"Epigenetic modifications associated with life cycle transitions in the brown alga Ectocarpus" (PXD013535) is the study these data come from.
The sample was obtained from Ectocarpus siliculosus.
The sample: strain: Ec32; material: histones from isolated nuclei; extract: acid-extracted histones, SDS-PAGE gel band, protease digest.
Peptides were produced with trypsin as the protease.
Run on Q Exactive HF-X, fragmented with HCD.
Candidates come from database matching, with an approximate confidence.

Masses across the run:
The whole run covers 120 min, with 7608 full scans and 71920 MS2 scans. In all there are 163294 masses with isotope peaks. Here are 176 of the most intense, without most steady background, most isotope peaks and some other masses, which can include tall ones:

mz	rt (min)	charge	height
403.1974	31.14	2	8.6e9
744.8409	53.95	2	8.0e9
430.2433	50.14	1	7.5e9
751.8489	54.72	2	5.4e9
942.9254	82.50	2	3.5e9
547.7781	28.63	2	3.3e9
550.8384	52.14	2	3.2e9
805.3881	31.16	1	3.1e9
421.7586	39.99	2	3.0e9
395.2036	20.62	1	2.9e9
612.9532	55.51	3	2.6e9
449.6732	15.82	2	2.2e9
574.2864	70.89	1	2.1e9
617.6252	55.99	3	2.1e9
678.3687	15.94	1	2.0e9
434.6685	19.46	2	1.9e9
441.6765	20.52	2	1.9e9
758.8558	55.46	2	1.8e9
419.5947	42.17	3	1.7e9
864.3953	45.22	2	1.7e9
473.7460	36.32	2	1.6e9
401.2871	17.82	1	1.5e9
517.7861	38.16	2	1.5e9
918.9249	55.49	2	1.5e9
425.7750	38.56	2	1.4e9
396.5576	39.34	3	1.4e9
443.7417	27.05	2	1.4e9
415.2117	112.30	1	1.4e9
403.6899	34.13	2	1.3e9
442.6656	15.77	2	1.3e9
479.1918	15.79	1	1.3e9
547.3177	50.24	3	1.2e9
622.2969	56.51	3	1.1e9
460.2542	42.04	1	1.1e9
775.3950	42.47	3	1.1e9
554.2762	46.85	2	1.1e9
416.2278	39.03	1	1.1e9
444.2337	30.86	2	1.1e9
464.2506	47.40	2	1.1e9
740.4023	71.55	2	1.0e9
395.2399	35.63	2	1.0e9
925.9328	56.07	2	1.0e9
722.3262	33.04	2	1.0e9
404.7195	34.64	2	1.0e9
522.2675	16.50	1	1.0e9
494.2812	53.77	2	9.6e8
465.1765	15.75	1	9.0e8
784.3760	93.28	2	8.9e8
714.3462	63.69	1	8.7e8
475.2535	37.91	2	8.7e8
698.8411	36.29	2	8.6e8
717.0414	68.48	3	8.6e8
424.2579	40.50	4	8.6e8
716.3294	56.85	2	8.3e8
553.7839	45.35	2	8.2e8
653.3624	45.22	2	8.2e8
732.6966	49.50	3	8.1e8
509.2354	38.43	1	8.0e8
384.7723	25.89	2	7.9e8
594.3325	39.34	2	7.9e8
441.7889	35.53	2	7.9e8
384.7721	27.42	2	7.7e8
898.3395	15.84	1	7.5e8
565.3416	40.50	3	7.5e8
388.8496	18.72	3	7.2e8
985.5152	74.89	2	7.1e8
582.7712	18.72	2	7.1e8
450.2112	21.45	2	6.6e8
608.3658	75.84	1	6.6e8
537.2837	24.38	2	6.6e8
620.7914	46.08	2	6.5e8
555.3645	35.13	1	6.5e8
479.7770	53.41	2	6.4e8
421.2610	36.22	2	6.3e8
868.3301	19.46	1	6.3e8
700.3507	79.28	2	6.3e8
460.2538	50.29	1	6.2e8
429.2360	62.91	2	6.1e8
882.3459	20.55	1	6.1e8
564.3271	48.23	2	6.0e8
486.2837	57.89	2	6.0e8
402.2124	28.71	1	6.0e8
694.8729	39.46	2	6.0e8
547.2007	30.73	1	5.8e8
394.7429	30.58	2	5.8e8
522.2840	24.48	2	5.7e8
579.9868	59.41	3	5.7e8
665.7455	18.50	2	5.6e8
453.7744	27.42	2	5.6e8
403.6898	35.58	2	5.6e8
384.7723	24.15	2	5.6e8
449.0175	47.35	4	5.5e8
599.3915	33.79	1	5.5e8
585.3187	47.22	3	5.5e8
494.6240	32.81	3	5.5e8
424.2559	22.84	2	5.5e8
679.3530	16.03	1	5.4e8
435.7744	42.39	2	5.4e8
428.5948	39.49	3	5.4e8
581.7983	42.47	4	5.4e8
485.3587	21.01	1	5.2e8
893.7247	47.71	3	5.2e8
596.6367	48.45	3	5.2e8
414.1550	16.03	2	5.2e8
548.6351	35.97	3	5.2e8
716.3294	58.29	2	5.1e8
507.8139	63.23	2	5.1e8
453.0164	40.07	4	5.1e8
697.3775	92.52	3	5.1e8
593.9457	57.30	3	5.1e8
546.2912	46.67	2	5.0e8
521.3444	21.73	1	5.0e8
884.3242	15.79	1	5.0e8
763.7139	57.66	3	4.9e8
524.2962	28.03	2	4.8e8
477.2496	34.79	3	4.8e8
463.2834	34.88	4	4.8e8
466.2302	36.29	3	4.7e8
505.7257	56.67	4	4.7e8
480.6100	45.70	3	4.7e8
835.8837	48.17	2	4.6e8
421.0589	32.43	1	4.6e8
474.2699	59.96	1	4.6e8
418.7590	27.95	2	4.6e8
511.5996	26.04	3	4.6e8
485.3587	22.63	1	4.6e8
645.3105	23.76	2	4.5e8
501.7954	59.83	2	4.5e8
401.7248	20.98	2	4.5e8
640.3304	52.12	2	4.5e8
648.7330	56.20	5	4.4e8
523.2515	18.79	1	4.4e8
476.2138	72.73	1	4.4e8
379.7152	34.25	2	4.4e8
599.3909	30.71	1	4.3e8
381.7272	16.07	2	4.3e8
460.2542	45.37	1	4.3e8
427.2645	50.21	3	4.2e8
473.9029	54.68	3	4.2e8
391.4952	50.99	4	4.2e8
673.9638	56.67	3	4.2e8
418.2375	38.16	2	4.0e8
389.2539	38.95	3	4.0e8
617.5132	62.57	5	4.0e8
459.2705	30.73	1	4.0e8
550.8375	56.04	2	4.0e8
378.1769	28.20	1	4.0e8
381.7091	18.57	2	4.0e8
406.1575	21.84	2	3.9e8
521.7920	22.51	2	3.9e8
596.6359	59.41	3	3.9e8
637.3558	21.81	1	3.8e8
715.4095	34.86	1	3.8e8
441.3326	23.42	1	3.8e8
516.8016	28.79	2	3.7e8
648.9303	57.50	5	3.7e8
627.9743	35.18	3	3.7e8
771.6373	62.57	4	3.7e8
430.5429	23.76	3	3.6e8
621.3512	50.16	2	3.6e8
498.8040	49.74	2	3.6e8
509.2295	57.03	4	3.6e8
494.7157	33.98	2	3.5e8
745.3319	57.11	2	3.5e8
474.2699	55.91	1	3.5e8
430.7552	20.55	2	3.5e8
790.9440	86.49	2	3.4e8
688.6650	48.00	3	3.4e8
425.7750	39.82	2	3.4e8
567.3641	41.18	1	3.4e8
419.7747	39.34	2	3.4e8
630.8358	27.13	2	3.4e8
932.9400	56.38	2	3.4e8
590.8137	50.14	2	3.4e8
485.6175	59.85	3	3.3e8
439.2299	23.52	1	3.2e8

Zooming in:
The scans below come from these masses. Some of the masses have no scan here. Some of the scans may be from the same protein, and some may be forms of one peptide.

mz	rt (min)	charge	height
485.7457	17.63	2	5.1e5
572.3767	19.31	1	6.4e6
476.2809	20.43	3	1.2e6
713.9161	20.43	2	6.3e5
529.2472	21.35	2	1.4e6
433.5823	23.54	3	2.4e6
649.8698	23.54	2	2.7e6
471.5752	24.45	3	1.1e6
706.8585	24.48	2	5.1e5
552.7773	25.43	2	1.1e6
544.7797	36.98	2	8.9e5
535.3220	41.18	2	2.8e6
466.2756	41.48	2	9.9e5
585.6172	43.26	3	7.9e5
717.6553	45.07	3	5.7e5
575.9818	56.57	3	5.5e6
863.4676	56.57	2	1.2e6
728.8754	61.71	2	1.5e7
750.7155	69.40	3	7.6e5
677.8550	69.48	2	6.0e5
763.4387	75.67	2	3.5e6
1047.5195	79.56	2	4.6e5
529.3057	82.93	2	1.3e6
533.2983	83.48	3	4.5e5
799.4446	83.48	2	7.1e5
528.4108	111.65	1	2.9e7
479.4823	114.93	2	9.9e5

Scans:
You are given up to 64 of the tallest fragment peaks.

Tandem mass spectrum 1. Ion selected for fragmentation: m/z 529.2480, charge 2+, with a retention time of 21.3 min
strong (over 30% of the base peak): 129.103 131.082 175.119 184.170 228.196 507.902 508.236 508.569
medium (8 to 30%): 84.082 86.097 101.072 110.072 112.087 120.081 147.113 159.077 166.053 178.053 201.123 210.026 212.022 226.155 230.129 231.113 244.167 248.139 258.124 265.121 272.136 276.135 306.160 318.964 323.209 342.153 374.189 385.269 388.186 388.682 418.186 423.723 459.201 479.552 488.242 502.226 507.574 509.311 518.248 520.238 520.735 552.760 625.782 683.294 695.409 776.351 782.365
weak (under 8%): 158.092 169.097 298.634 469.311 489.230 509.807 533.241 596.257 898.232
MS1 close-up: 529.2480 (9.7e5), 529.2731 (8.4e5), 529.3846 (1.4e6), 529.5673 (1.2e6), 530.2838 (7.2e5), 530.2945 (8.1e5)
Putative IDs:
1. QFVSHGHVM[+15.9949], high
From: Small ribosomal subunit protein uS4c (rps4, D1J700)
Explained peaks: a1+ at 101.072 | Imm-H at 110.072 | Imm-F at 120.081 | y1+ at 166.053 | y2-CH4SO+ at 201.123 | a2+ at 248.139 | b2-H2O+ at 258.124 | y2+ at 265.121 | b2+ at 276.135 | y5++ at 298.634 | y6++ at 342.153 | b7-H2O++ at 388.186 | b7-NH3++ at 388.682 | y4+ at 459.201 | prec-H2O++ at 520.238 | prec-NH3++ at 520.735 | y5+ at 596.257 | y6+ at 683.294 | b7-NH3+ at 776.351 | y7+ at 782.365

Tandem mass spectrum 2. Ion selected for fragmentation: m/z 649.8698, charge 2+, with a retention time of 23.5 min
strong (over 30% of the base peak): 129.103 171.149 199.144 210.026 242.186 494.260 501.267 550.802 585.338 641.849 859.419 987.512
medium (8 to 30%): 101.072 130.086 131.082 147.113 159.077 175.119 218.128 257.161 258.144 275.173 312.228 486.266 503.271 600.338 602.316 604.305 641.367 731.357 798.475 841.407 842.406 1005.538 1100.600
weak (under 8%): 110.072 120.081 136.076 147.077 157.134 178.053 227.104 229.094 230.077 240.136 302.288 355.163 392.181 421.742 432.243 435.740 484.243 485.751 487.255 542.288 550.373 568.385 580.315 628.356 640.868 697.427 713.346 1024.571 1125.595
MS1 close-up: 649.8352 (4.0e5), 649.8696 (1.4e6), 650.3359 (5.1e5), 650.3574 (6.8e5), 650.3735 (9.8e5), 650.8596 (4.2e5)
Putative IDs:
1. VVIKQETPEQK, high
From: Small ribosomal subunit protein uS4c (rps4, D1J700)
Explained peaks: Imm-Q at 101.072 | y1-H2O+ at 129.103 | y1-NH3+ at 130.086 | y1+ at 147.113 | a2+ at 171.149 | b2+ at 199.144 | int(PE) at 227.104 | int(IK) at 242.186 | y2-H2O+ at 257.161 | y2-NH3+ at 258.144 | y2+ at 275.173 | b3+ at 312.228 | int(PEQ) at 355.163 | y4-NH3+ at 484.243 | y8-NH3++ at 485.751 | int(KQET) at 487.255 | y8++ at 494.260 | y4+ at 501.267 | y9-NH3++ at 542.288 | b5-H2O+ at 550.373 | y9++ at 550.802 | b5+ at 568.385 | y10++ at 600.338 | y5+ at 602.316 | prec-H2O++ at 640.868 | b6+ at 697.427 | y6-H2O+ at 713.346 | y6+ at 731.357 | b7+ at 798.475 | y7-H2O+ at 841.407 | y7+ at 859.419 | y8+ at 987.512 | b9+ at 1024.571 | y9+ at 1100.600

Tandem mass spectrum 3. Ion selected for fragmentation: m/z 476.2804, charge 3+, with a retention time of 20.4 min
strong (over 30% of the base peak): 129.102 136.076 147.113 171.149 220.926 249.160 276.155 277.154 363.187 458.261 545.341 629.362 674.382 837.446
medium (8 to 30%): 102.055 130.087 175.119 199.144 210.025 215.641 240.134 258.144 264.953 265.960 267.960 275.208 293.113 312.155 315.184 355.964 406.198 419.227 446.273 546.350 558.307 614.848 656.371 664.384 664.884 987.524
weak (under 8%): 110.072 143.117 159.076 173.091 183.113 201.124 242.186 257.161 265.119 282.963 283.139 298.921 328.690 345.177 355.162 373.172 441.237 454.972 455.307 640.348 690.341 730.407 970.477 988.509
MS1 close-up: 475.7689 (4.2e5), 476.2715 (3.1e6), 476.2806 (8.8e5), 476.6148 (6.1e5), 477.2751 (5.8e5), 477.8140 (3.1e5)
Compared with scan 2, this peptide measures about 128.09 Da heavier. The peaks in common include scan 2's b2+ and y1+. Shifted by that mass, divided by the ion's charge: that scan's y4+ to 629.362 (y5+ here), y5+ to 730.407 (y6+ here), y8++ to 558.307 (y9++ here), y9++ to 614.848 (y10++ here), y10++ to 664.384 (y11++ here).
Putative IDs:
1. VVIKQETPEQKK, high
From: Small ribosomal subunit protein uS4c (rps4, D1J700)
Explained peaks: Imm-E at 102.055 | y1-H2O+ at 129.102 | y1-NH3+ at 130.087 | y1+ at 147.113 | a2+ at 171.149 | b2+ at 199.144 | y4-NH3++ at 258.144 | y2+ at 275.208 | y5++ at 315.184 | int(PEQ) at 355.162 | y9++ at 558.307 | y10++ at 614.848 | y5+ at 629.362 | y11++ at 664.384 | y11++ M+1 at 664.884 | y6+ at 730.407 | y8-NH3+ at 970.477

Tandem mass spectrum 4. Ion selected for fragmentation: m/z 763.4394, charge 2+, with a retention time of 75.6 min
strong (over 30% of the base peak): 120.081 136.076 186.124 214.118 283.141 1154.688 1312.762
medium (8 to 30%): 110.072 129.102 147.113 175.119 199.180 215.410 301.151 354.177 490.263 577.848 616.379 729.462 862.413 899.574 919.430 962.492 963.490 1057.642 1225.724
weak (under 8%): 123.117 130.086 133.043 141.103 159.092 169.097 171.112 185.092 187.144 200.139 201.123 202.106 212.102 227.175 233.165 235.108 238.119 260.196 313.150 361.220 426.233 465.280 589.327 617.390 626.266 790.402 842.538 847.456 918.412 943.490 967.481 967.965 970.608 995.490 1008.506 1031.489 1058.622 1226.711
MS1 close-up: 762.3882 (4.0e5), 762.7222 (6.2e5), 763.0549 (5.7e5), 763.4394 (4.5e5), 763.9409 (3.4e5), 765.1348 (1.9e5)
Putative IDs:
1. NVSAPSAGIIGGLLTR, high
From: Uncharacterized protein (Esi_0619_0005, D7G543)
Explained peaks: int(AP-CO) at 141.103 | int(AP) at 169.097 | int(GI) at 171.112 | y1+ at 175.119 | int(PS) at 185.092 | a2+ at 186.124 | int(II-CO) at 199.180 | b2+ at 214.118 | int(II) at 227.175 | b3-H2O+ at 283.141 | b3+ at 301.151 | int(PSAG) at 313.150 | b4-H2O+ at 354.177 | int(PSAGI) at 426.233 | y12++ at 577.848 | y6+ at 616.379 | y7+ at 729.462 | y9+ at 899.574 | y10+ at 970.608 | y11+ at 1057.642 | y12+ at 1154.688 | y13+ at 1225.724 | y14+ at 1312.762

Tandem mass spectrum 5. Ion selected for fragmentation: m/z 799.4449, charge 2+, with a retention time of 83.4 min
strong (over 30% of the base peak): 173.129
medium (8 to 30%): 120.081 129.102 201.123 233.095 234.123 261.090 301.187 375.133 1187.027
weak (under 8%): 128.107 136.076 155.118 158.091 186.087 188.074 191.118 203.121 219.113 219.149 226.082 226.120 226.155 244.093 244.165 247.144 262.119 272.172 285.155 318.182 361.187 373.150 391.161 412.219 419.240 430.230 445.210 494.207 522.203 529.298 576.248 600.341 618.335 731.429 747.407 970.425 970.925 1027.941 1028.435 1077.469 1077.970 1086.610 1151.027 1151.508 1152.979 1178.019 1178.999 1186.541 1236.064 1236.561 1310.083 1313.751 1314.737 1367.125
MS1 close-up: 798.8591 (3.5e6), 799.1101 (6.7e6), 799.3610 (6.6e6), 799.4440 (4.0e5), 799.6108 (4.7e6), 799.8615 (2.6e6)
Putative IDs:
1. NAVNLNQLIAQFPR, fairly high
From: UEV domain-containing protein (Esi_0095_0042, D8LU50)
Explained peaks: Imm-F at 120.081 | a2+ at 158.091 | b2+ at 186.087 | y2+ at 272.172 | b3+ at 285.155 | y3+ at 419.240 | y10++ at 600.341 | y5+ at 618.335 | y6+ at 731.429 | y9+ at 1086.610

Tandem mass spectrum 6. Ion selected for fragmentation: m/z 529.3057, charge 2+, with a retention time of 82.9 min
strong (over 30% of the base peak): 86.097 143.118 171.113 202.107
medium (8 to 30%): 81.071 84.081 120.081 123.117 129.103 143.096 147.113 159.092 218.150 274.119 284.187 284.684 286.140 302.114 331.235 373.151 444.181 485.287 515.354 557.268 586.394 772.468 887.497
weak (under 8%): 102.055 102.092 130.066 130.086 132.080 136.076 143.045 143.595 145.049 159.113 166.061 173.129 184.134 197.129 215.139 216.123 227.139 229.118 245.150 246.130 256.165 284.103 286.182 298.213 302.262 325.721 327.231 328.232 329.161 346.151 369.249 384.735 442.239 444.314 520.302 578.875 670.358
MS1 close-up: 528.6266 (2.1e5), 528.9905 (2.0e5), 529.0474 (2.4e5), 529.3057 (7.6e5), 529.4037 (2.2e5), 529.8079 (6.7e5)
Putative IDs:
1. GLDWAALLAK, high
From: Uncharacterized protein (Esi_0619_0005, D7G543)
Explained peaks: Imm-K-NH3 at 84.081 | Imm-L/I at 86.097 | y1-H2O+ at 129.103 | y1-NH3+ at 130.086 | a2+ at 143.118 | y1+ at 147.113 | Imm-W at 159.092 | b2+ at 171.113 | y2+ at 218.150 | int(LD) at 229.118 | int(AAL) at 256.165 | int(DW-CO) at 274.119 | b3+ at 286.140 | int(ALL) at 298.213 | int(DW) at 302.114 | int(WAA) at 329.161 | y3+ at 331.235 | int(AALL) at 369.249 | int(DWA) at 373.151 | y4+ at 444.314 | y5+ at 515.354 | prec-H2O++ at 520.302 | y6+ at 586.394 | y7+ at 772.468 | y8+ at 887.497

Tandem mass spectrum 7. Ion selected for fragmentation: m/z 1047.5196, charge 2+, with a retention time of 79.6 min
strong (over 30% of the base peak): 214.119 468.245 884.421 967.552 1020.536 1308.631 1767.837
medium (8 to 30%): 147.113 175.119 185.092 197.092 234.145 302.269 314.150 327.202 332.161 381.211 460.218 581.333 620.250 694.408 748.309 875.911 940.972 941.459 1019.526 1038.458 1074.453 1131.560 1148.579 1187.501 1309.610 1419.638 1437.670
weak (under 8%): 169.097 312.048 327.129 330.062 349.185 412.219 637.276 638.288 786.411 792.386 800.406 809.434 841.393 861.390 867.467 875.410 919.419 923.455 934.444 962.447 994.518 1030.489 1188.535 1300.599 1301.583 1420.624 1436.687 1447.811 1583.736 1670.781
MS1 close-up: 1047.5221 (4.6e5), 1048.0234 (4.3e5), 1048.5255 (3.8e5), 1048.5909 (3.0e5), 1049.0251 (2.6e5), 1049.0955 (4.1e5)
Putative IDs:
1. VNIPSFQC[+57.0215]QPNDIISFSK, high
From: Small ribosomal subunit protein uS4c (rps4, D1J700)
Explained peaks: y1+ at 147.113 | int(PS) at 185.092 | b2-NH3+ at 197.092 | b2+ at 214.119 | y2+ at 234.145 | int(PSF-H2O) at 314.150 | int(PND) at 327.129 | b3+ at 327.202 | int(PSF) at 332.161 | y3+ at 381.211 | int(NIPS) at 412.219 | int(PSFQ) at 460.218 | y4+ at 468.245 | y5+ at 581.333 | int(PSFQC[+57.0215]) at 620.250 | y6+ at 694.408 | int(PSFQC[+57.0215]Q) at 748.309 | b7+ at 786.411 | y13++ at 792.386 | y7+ at 809.434 | y15-H2O++ at 875.410 | y15-NH3++ at 875.911 | y15++ at 884.421 | y16++ at 940.972 | y9+ at 1020.536 | y10-NH3+ at 1131.560 | y10+ at 1148.579 | y11+ at 1308.631 | y12-NH3+ at 1419.638 | y12+ at 1436.687 | y13+ at 1583.736 | y14+ at 1670.781 | y15+ at 1767.837

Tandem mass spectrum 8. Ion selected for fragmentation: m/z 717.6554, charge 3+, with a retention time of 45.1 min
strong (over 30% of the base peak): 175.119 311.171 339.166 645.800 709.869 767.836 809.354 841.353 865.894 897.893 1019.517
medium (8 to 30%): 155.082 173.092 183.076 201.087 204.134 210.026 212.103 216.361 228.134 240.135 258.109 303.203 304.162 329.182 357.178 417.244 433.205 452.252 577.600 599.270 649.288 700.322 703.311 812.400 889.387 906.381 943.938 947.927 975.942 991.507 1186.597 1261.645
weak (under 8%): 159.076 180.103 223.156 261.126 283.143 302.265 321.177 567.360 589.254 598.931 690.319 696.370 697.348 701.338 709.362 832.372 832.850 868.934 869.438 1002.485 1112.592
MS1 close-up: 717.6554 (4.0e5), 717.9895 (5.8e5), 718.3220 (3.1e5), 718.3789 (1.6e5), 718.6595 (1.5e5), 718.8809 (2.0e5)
Putative IDs:
1. EAGVLM[+15.9949]EDLRDQETDEER, high
From: Cytochrome b-c1 complex subunit Rieske, mitochondrial (QCR, D7FK16)
Explained peaks: a2+ at 173.092 | y1+ at 175.119 | b2-H2O+ at 183.076 | b2+ at 201.087 | int(AGV) at 228.134 | b3+ at 258.109 | int(LM[+15.9949]) at 261.126 | y2+ at 304.162 | a4+ at 329.182 | b4-H2O+ at 339.166 | b4+ at 357.178 | y3+ at 433.205 | b5-H2O+ at 452.252 | y9++ at 589.254 | y10++ at 645.800 | y11++ at 703.311 | y12++ at 767.836 | y13-CH4SO++ at 809.354 | y13++ at 841.353 | y14-CH4SO++ at 865.894 | y14-NH3++ at 889.387 | y14++ at 897.893 | y7+ at 906.381 | y16-CH4SO++ at 943.938 | y16++ at 975.942

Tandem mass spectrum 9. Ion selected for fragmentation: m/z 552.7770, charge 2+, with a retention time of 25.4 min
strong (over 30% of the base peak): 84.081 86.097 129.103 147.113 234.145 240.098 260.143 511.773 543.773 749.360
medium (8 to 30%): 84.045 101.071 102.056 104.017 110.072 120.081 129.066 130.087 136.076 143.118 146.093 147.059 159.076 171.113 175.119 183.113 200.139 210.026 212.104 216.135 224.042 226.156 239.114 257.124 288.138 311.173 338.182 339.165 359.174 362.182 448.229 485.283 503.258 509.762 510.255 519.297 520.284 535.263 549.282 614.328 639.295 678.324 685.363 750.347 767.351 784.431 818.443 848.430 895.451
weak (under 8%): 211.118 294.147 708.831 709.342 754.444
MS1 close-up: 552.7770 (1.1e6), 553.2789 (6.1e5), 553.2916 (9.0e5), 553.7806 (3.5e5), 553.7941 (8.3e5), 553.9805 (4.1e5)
Putative IDs:
1. QQVAEM[+15.9949]NLR, high
From: Eukaryotic translation initiation factor 3 subunit B (EIF3b, D7FKV7)
Explained peaks: Imm-E-H2O at 84.045 | Imm-L/I at 86.097 | a1+ at 101.071 | Imm-E at 102.056 | y1+ at 175.119 | b2-H2O+ at 239.114 | b2-NH3+ at 240.098 | b2+ at 257.124 | b3-H2O+ at 338.182 | b3-NH3+ at 339.165 | y4-CH4SO+ at 485.283 | prec-H2O++ at 543.773 | y4+ at 549.282 | y5-CH4SO+ at 614.328 | y5+ at 678.324 | y6-CH4SO+ at 685.363 | y6+ at 749.360 | y7-CH4SO+ at 784.431 | y7+ at 848.430

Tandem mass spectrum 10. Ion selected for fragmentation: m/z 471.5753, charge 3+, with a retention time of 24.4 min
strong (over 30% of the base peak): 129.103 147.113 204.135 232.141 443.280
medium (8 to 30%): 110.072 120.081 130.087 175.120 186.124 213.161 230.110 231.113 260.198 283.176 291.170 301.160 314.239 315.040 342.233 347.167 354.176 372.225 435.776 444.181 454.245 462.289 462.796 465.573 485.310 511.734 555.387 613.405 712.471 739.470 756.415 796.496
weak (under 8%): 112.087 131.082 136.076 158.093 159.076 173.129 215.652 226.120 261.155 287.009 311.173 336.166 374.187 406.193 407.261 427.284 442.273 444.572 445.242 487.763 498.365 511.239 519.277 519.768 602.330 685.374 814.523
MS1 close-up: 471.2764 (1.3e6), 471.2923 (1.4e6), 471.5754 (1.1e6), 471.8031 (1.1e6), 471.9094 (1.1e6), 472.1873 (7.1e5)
Putative IDs:
1. QFVSHGHVM[+15.9949]INK, fairly high
From: Small ribosomal subunit protein uS4c (rps4, D1J700)
Explained peaks: Imm-H at 110.072 | Imm-F at 120.081 | y1-H2O+ at 129.103 | y1-NH3+ at 130.087 | y2++ at 131.082 | y1+ at 147.113 | y2+ at 261.155 | prec-H2O+++ at 465.573 | y9-CH4SO++ at 487.763 | b9-H2O++ at 511.239 | b9-NH3++ at 511.734 | y9++ at 519.768
Further peaks fit a co-eluting peptide: AGTVKLPAGK, charge 2, m/z 471.29; its peaks: y2+ at 204.135 | y4+ at 372.225 | y5+ at 485.310 | y6+ at 613.405 | y7+ at 712.471

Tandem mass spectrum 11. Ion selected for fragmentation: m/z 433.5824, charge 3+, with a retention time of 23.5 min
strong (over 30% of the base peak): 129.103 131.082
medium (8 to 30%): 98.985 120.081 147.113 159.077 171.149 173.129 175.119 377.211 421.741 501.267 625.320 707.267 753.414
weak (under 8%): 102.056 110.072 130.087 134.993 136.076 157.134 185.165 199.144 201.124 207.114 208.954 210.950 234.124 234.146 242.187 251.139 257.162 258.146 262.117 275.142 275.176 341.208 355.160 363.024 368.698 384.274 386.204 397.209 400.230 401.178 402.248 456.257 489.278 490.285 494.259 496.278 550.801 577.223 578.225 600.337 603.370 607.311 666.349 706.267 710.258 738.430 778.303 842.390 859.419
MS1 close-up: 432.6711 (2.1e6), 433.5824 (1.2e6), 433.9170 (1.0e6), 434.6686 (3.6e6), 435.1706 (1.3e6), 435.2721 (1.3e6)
The same neutral mass as scan 2, at another charge and at about the same time. Shared peaks include that scan's b2+, y1+, y4+, y7+, y8++, y9++ and y10++.
Putative IDs:
1. VVIKQETPEQK, high
From: Small ribosomal subunit protein uS4c (rps4, D1J700)
Explained peaks: Imm-E at 102.056 | y1-H2O+ at 129.103 | y1-NH3+ at 130.087 | y1+ at 147.113 | a2+ at 171.149 | b2+ at 199.144 | y4++ at 251.139 | y2-H2O+ at 257.162 | y2-NH3+ at 258.146 | y3-H2O+ at 386.204 | y8++ at 494.259 | y4+ at 501.267 | y9++ at 550.801 | y10++ at 600.337 | y7-NH3+ at 842.390 | y7+ at 859.419

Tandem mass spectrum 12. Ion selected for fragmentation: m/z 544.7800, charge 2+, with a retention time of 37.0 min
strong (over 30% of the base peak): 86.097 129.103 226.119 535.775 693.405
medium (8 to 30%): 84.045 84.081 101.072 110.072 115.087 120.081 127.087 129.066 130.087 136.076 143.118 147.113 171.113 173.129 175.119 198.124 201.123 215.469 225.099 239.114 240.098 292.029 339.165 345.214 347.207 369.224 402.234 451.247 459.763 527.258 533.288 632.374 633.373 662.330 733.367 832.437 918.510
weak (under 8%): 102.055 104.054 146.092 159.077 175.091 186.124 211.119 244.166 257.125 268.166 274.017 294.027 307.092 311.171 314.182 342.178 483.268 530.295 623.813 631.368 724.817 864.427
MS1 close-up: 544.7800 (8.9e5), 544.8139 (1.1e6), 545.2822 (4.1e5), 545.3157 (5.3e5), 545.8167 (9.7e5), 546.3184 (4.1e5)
Against scan 9, the neutral mass is about 15.99 Da lighter. The peaks in common include that scan's b2+ and y1+. Moved by the same mass: that scan's y4+ to 533.288, y5+ to 662.330, y6+ to 733.367, y7+ to 832.437.
Putative IDs:
1. QQVAEMNLR, high
From: Eukaryotic translation initiation factor 3 subunit B (EIF3b, D7FKV7)
Explained peaks: Imm-E-H2O at 84.045 | Imm-L/I at 86.097 | a1+ at 101.072 | Imm-E at 102.055 | Imm-M at 104.054 | y1+ at 175.119 | b2-H2O+ at 239.114 | b2-NH3+ at 240.098 | b2+ at 257.125 | b3-NH3+ at 339.165 | y4+ at 533.288 | prec-H2O++ at 535.775 | y5+ at 662.330 | y6+ at 733.367 | y7+ at 832.437
Further peaks fit a co-eluting peptide: VAPQPLNPPR, charge 2, m/z 544.81; its peaks: b2+ at 171.113 | b3+ at 268.166 | y3+ at 369.224 | y4+ at 483.268 | y6+ at 693.405

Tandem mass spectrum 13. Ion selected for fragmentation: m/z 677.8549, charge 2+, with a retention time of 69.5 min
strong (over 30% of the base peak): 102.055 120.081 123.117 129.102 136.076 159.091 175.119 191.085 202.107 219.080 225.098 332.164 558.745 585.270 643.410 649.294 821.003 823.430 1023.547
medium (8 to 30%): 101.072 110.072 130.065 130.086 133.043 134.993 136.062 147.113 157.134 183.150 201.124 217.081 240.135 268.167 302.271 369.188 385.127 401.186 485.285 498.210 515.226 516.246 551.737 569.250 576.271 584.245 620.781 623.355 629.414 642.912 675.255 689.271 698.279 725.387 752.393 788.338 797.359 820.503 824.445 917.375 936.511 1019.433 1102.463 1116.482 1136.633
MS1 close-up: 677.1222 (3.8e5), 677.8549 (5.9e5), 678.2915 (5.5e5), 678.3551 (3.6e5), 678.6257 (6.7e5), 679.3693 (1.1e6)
Putative IDs:
1. M[+15.9949]AISLAESTLFR, high
From: Uncharacterized protein (Esi_0088_0019, D7G8A3)
Explained peaks: Imm-E at 102.055 | Imm-F at 120.081 | y1+ at 175.119 | a2+ at 191.085 | b2+ at 219.080 | b3-CH4SO+ at 268.167 | b3+ at 332.164 | b4-H2O+ at 401.186 | y5+ at 623.355 | y6+ at 752.393 | y7+ at 823.430 | y8+ at 936.511 | y9+ at 1023.547 | y10+ at 1136.633

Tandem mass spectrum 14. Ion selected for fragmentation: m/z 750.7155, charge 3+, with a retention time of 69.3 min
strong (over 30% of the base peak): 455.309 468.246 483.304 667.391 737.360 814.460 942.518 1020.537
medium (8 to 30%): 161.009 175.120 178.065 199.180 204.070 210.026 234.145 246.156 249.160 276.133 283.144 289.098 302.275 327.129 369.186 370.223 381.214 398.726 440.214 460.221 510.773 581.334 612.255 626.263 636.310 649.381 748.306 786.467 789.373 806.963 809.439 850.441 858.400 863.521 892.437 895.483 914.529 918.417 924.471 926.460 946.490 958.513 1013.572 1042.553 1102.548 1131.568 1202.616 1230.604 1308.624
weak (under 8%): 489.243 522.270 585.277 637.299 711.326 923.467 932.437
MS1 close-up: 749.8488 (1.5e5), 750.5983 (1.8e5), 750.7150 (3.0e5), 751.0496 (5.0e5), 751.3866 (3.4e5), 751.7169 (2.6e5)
Relative to scan 7, the neutral mass is about 156.10 Da heavier. The peaks in common include scan 7's y2+, y3+, y4+, y5+, y7+, y9+ and y11+. Shifted by that mass: scan 7's b2+ to 370.223 (b3+ here), b3+ to 483.304 (b4+ here), b7+ to 942.518 (b8+ here).
Putative IDs:
1. RVNIPSFQC[+57.0215]QPNDIISFSK, high
From: Small ribosomal subunit protein uS4c (rps4, D1J700)
Explained peaks: y2+ at 234.145 | int(FQ) at 276.133 | int(QC[+57.0215]) at 289.098 | int(PND) at 327.129 | b3+ at 370.223 | y3+ at 381.214 | b7-H2O++ at 398.726 | int(PNDI) at 440.214 | a4+ at 455.309 | int(PSFQ) at 460.221 | y4+ at 468.246 | b4+ at 483.304 | y9++ at 510.773 | y5+ at 581.334 | b6-H2O+ at 649.381 | b6+ at 667.391 | int(PSFQC[+57.0215]Q) at 748.306 | a7+ at 786.467 | y7+ at 809.439 | b7+ at 814.460 | b16-H2O++ at 926.460 | b8+ at 942.518 | y9+ at 1020.537 | b9+ at 1102.548 | y10-NH3+ at 1131.568 | a10+ at 1202.616 | b10+ at 1230.604 | y11+ at 1308.624

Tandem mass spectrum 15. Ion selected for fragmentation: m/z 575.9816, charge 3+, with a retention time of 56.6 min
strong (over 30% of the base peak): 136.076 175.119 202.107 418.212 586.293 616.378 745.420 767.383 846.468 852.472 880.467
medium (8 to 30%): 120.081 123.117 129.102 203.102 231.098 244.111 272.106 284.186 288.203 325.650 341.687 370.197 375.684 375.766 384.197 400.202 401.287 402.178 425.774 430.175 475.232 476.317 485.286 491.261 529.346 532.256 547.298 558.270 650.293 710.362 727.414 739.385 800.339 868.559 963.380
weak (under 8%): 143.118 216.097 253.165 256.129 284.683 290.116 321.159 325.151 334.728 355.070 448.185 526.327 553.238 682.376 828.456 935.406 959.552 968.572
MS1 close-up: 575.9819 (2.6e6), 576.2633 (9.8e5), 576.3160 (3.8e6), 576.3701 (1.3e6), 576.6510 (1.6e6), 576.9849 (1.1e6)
Putative IDs:
1. LRYNYGITESQLLR, high
From: Small ribosomal subunit protein uS4c (rps4, D1J700)
Explained peaks: Imm-Y at 136.076 | y1+ at 175.119 | int(TE-CO) at 203.102 | int(SQ) at 216.097 | int(TE) at 231.098 | b2-NH3+ at 253.165 | y2+ at 288.203 | b6-NH3++ at 375.684 | b6++ at 384.197 | y3+ at 401.287 | b8++ at 491.261 | y4+ at 529.346 | b4+ at 547.298 | y5+ at 616.378 | b5+ at 710.362 | y6-H2O+ at 727.414 | a6+ at 739.385 | y6+ at 745.420 | b6+ at 767.383 | y7-H2O+ at 828.456 | y7+ at 846.468 | a7+ at 852.472 | b7+ at 880.467 | y8+ at 959.552

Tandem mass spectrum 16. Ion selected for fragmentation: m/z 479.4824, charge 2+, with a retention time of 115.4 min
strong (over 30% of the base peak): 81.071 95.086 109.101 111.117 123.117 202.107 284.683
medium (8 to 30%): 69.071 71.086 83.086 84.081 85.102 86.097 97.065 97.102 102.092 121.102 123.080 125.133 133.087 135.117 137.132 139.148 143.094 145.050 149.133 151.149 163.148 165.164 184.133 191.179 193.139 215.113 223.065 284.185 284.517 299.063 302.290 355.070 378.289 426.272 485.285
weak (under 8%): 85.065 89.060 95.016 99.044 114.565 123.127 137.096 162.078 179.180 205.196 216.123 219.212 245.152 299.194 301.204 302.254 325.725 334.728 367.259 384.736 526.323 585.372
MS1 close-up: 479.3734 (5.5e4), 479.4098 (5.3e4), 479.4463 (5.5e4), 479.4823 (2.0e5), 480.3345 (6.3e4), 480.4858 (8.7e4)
Putative IDs: unknown

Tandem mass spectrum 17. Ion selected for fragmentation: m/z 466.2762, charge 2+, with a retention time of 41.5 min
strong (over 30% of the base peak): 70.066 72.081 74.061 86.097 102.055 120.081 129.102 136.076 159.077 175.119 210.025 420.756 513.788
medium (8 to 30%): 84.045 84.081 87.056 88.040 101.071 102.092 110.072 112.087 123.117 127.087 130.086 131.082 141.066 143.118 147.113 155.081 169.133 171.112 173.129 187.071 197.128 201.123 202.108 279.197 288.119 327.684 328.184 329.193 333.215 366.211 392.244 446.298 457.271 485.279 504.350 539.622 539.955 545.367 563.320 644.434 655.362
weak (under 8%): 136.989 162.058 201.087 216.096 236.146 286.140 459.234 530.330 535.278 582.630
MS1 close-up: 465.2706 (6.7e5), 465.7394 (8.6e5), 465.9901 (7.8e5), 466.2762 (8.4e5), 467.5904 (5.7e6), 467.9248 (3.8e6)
Putative IDs:
1. TGEVVLSVK, high
From: Eukaryotic translation initiation factor 3 subunit B (EIF3b, D7FKV7)
Explained peaks: Imm-V at 72.081 | a1+ at 74.061 | Imm-E-H2O at 84.045 | Imm-K-NH3 at 84.081 | Imm-L/I at 86.097 | Imm-E at 102.055 | y1-H2O+ at 129.102 | y1-NH3+ at 130.086 | a2+ at 131.082 | b2-H2O+ at 141.066 | y1+ at 147.113 | b2+ at 159.077 | int(GEV) at 286.140 | b3+ at 288.119 | int(EVV) at 328.184 | y3+ at 333.215 | y4+ at 446.298 | prec-H2O++ at 457.271 | y5+ at 545.367 | y6+ at 644.434

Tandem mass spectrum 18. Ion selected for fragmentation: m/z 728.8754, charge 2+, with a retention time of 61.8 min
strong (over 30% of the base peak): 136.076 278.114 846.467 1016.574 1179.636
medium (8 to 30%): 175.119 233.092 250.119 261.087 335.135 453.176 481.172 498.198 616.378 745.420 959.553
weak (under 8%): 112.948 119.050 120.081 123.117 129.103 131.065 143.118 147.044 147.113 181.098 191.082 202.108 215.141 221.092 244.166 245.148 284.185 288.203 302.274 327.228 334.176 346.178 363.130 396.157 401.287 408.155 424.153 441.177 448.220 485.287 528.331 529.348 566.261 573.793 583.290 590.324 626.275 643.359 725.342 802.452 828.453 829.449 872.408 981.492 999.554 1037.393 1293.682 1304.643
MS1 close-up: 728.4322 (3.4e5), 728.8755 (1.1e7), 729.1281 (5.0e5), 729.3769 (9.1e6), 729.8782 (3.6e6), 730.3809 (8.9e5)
Relative to scan 15, this peptide measures about 269.19 Da lighter. The peaks in common include scan 15's y1+, y2+, y3+, y4+, y5+, y6+, y7+ and y8+. Shifted by that mass: scan 15's b4+ to 278.114 (b2+ here), b5+ to 441.177 (b3+ here), b6+ to 498.198 (b4+ here).
Putative IDs:
1. YNYGITESQLLR, high
From: Small ribosomal subunit protein uS4c (rps4, D1J700)
Explained peaks: Imm-Y at 136.076 | y1+ at 175.119 | int(IT) at 215.141 | int(YG) at 221.092 | a2+ at 250.119 | b2-NH3+ at 261.087 | b2+ at 278.114 | y2+ at 288.203 | int(YGI) at 334.176 | int(NYG) at 335.135 | y3+ at 401.287 | b3-NH3+ at 424.153 | b3+ at 441.177 | int(NYGI) at 448.220 | b4-NH3+ at 481.172 | b4+ at 498.198 | y4+ at 529.348 | y10++ at 590.324 | y5+ at 616.378 | y6+ at 745.420 | y7-H2O+ at 828.453 | y7-NH3+ at 829.449 | y7+ at 846.467 | y8+ at 959.553 | y9-NH3+ at 999.554 | y9+ at 1016.574 | y10+ at 1179.636 | y11+ at 1293.682

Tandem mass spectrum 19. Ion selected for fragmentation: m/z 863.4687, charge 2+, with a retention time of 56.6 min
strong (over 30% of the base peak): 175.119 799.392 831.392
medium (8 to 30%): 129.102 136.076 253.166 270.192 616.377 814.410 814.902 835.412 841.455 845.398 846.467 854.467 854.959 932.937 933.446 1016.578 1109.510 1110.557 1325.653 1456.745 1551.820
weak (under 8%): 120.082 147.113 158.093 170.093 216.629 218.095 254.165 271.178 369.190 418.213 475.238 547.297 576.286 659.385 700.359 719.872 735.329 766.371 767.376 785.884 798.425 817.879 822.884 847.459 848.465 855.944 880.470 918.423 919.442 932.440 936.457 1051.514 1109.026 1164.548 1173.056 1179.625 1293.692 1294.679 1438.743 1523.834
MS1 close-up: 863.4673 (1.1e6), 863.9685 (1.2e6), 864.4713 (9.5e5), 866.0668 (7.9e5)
Same neutral mass as scan 15, in a different charge state and at about the same time. Recurring here: scan 15's b4+, b6+, b7+, y1+, y5+ and y7+.
Putative IDs:
1. LRYNYGITESQLLR, high
From: Small ribosomal subunit protein uS4c (rps4, D1J700)
Explained peaks: Imm-Y at 136.076 | y1-NH3+ at 158.093 | y1+ at 175.119 | b2-NH3+ at 253.166 | b2+ at 270.192 | y2-NH3+ at 271.178 | b4+ at 547.297 | y5+ at 616.377 | b12++ at 719.872 | b6+ at 767.376 | y7+ at 846.467 | prec-H2O++ at 854.467 | prec-NH3++ at 854.959 | b7+ at 880.470 | y9+ at 1016.578 | b9+ at 1110.557 | y10+ at 1179.625 | y11+ at 1293.692 | b11+ at 1325.653 | b12+ at 1438.743 | y12+ at 1456.745 | a13+ at 1523.834 | b13+ at 1551.820

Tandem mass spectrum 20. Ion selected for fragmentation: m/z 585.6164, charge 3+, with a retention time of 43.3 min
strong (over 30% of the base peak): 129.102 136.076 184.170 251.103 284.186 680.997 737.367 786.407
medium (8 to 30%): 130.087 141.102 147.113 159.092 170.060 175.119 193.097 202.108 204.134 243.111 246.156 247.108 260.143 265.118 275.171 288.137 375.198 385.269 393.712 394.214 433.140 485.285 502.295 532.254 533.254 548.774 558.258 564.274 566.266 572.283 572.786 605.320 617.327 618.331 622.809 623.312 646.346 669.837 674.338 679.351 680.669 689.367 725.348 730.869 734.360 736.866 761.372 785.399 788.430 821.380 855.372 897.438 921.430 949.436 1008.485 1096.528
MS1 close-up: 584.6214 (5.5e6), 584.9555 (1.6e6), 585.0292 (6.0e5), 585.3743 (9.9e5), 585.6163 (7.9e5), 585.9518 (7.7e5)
Putative IDs:
1. MREAFLGYQSYYAR, very low
From: RING-type domain-containing protein (Esi_0166_0034, D7FMB3), if the peptide is right
Explained peaks: Imm-Y at 136.076 | y1+ at 175.119 | y2+ at 246.156 | b9++ at 548.774 | y4+ at 572.283 | y11++ at 669.837 | y12-H2O++ at 725.348 | y12++ at 734.360 | b9+ at 1096.528

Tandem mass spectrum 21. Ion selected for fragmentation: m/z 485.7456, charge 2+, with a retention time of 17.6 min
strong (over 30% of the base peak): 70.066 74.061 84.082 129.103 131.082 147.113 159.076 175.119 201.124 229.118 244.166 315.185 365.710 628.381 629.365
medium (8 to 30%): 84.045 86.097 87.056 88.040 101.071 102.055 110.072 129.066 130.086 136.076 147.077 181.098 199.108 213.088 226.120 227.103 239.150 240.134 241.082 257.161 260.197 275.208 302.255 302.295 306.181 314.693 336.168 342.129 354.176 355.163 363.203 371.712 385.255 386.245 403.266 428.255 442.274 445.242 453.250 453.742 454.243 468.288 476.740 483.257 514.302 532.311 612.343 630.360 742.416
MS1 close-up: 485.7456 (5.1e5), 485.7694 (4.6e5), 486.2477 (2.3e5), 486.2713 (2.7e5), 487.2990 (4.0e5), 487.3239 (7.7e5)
Relative to scan 3, this peptide measures about 456.34 Da lighter. Shared peaks include that scan's y1+, y2+, y5+ and y5++.
Putative IDs:
1. [-17.0265]-QETPEQKK, high
From: Small ribosomal subunit protein uS4c (rps4, D1J700)
Explained peaks: Imm-P at 70.066 | Imm-T at 74.061 | a1+ at 84.045 | Imm-K-NH3 at 84.082 | Imm-Q at 101.071 | Imm-E at 102.055 | y1-H2O+ at 129.103 | y1-NH3+ at 130.086 | y1+ at 147.113 | a2+ at 213.088 | b2+ at 241.082 | y2+ at 275.208 | y5-H2O++ at 306.181 | y5++ at 315.185 | b3+ at 342.129 | int(PEQ) at 355.163 | y6++ at 365.710 | y3-H2O+ at 385.255 | y3-NH3+ at 386.245 | y3+ at 403.266 | prec-H2O++ at 476.740 | int(PEQK) at 483.257 | y4-H2O+ at 514.302 | y4+ at 532.311 | y5-NH3+ at 612.343 | y5+ at 629.365

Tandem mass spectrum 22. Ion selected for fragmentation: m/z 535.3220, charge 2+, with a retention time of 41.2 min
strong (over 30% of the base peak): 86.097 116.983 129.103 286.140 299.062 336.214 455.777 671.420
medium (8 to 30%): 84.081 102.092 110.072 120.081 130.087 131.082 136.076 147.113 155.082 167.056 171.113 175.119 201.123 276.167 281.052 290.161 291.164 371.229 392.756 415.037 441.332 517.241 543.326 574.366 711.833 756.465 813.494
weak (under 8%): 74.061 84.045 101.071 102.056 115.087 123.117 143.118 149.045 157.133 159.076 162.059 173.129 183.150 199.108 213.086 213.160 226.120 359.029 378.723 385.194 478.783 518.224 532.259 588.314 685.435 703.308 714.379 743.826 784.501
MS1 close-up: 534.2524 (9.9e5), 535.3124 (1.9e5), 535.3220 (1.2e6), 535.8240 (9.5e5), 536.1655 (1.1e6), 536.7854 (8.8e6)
Putative IDs:
1. LGDLPGLTRK, high
From: Small ribosomal subunit protein uS4c (rps4, D1J700)
Explained peaks: Imm-T at 74.061 | Imm-K-NH3 at 84.081 | Imm-L/I at 86.097 | y1-H2O+ at 129.103 | y1-NH3+ at 130.087 | a2+ at 143.118 | y1+ at 147.113 | b2+ at 171.113 | b3+ at 286.140 | y6++ at 336.214 | y7++ at 392.756 | y9++ at 478.783 | y5+ at 574.366 | y6+ at 671.420 | y7+ at 784.501

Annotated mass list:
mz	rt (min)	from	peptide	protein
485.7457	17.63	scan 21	[-17.0265]-QETPEQKK	rps4
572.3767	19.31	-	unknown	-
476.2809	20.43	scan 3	VVIKQETPEQKK	rps4
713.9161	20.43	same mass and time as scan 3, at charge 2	VVIKQETPEQKK	rps4
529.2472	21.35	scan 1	QFVSHGHVM[+15.9949]	rps4
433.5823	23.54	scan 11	VVIKQETPEQK	rps4
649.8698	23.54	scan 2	VVIKQETPEQK	rps4
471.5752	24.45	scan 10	QFVSHGHVM[+15.9949]INK	rps4
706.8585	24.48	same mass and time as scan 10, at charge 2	QFVSHGHVM[+15.9949]INK	rps4
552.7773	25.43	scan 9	QQVAEM[+15.9949]NLR	EIF3b
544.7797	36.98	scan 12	QQVAEMNLR	EIF3b
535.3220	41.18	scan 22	LGDLPGLTRK	rps4
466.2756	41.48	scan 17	TGEVVLSVK	EIF3b
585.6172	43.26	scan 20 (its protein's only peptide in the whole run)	MREAFLGYQSYYAR (only a guess)	RING-type domain-containing protein (D7FMB3), if the peptide is right (rests on one peptide)
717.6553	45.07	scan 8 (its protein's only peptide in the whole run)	EAGVLM[+15.9949]EDLRDQETDEER	QCR (rests on one peptide)
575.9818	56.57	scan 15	LRYNYGITESQLLR	rps4
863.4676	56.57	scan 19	LRYNYGITESQLLR	rps4
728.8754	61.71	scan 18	YNYGITESQLLR	rps4
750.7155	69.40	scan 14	RVNIPSFQC[+57.0215]QPNDIISFSK	rps4
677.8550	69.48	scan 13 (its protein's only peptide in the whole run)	M[+15.9949]AISLAESTLFR	Uncharacterized protein (D7G8A3) (rests on one peptide)
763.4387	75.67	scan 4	NVSAPSAGIIGGLLTR	Uncharacterized protein (D7G543)
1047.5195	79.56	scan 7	VNIPSFQC[+57.0215]QPNDIISFSK	rps4
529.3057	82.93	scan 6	GLDWAALLAK	Uncharacterized protein (D7G543)
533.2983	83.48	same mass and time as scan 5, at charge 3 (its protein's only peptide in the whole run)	NAVNLNQLIAQFPR	UEV domain-containing protein (D8LU50) (rests on one peptide)
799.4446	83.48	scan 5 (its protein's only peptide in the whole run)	NAVNLNQLIAQFPR	UEV domain-containing protein (D8LU50) (rests on one peptide)
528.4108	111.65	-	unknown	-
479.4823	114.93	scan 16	unknown	-

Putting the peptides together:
- Scans 1, 2, 3, 7, 10, 11, 14, 15, 18, 19, 21 and 22: 10 peptides of Small ribosomal subunit protein uS4c (rps4, D1J700). These scans cover residues 15-36, 52-65, 107-118 and 120-138 of its 204 residues.
- Scans 4 and 6: 2 peptides of Uncharacterized protein (Esi_0619_0005, D7G543). These scans cover residues 480-495 and 517-526 of its 591 residues.
- Scans 9, 12 and 17: 2 peptides of Eukaryotic translation initiation factor 3 subunit B (EIF3b, D7FKV7). These scans cover residues 652-660 and 689-697 of its 701 residues.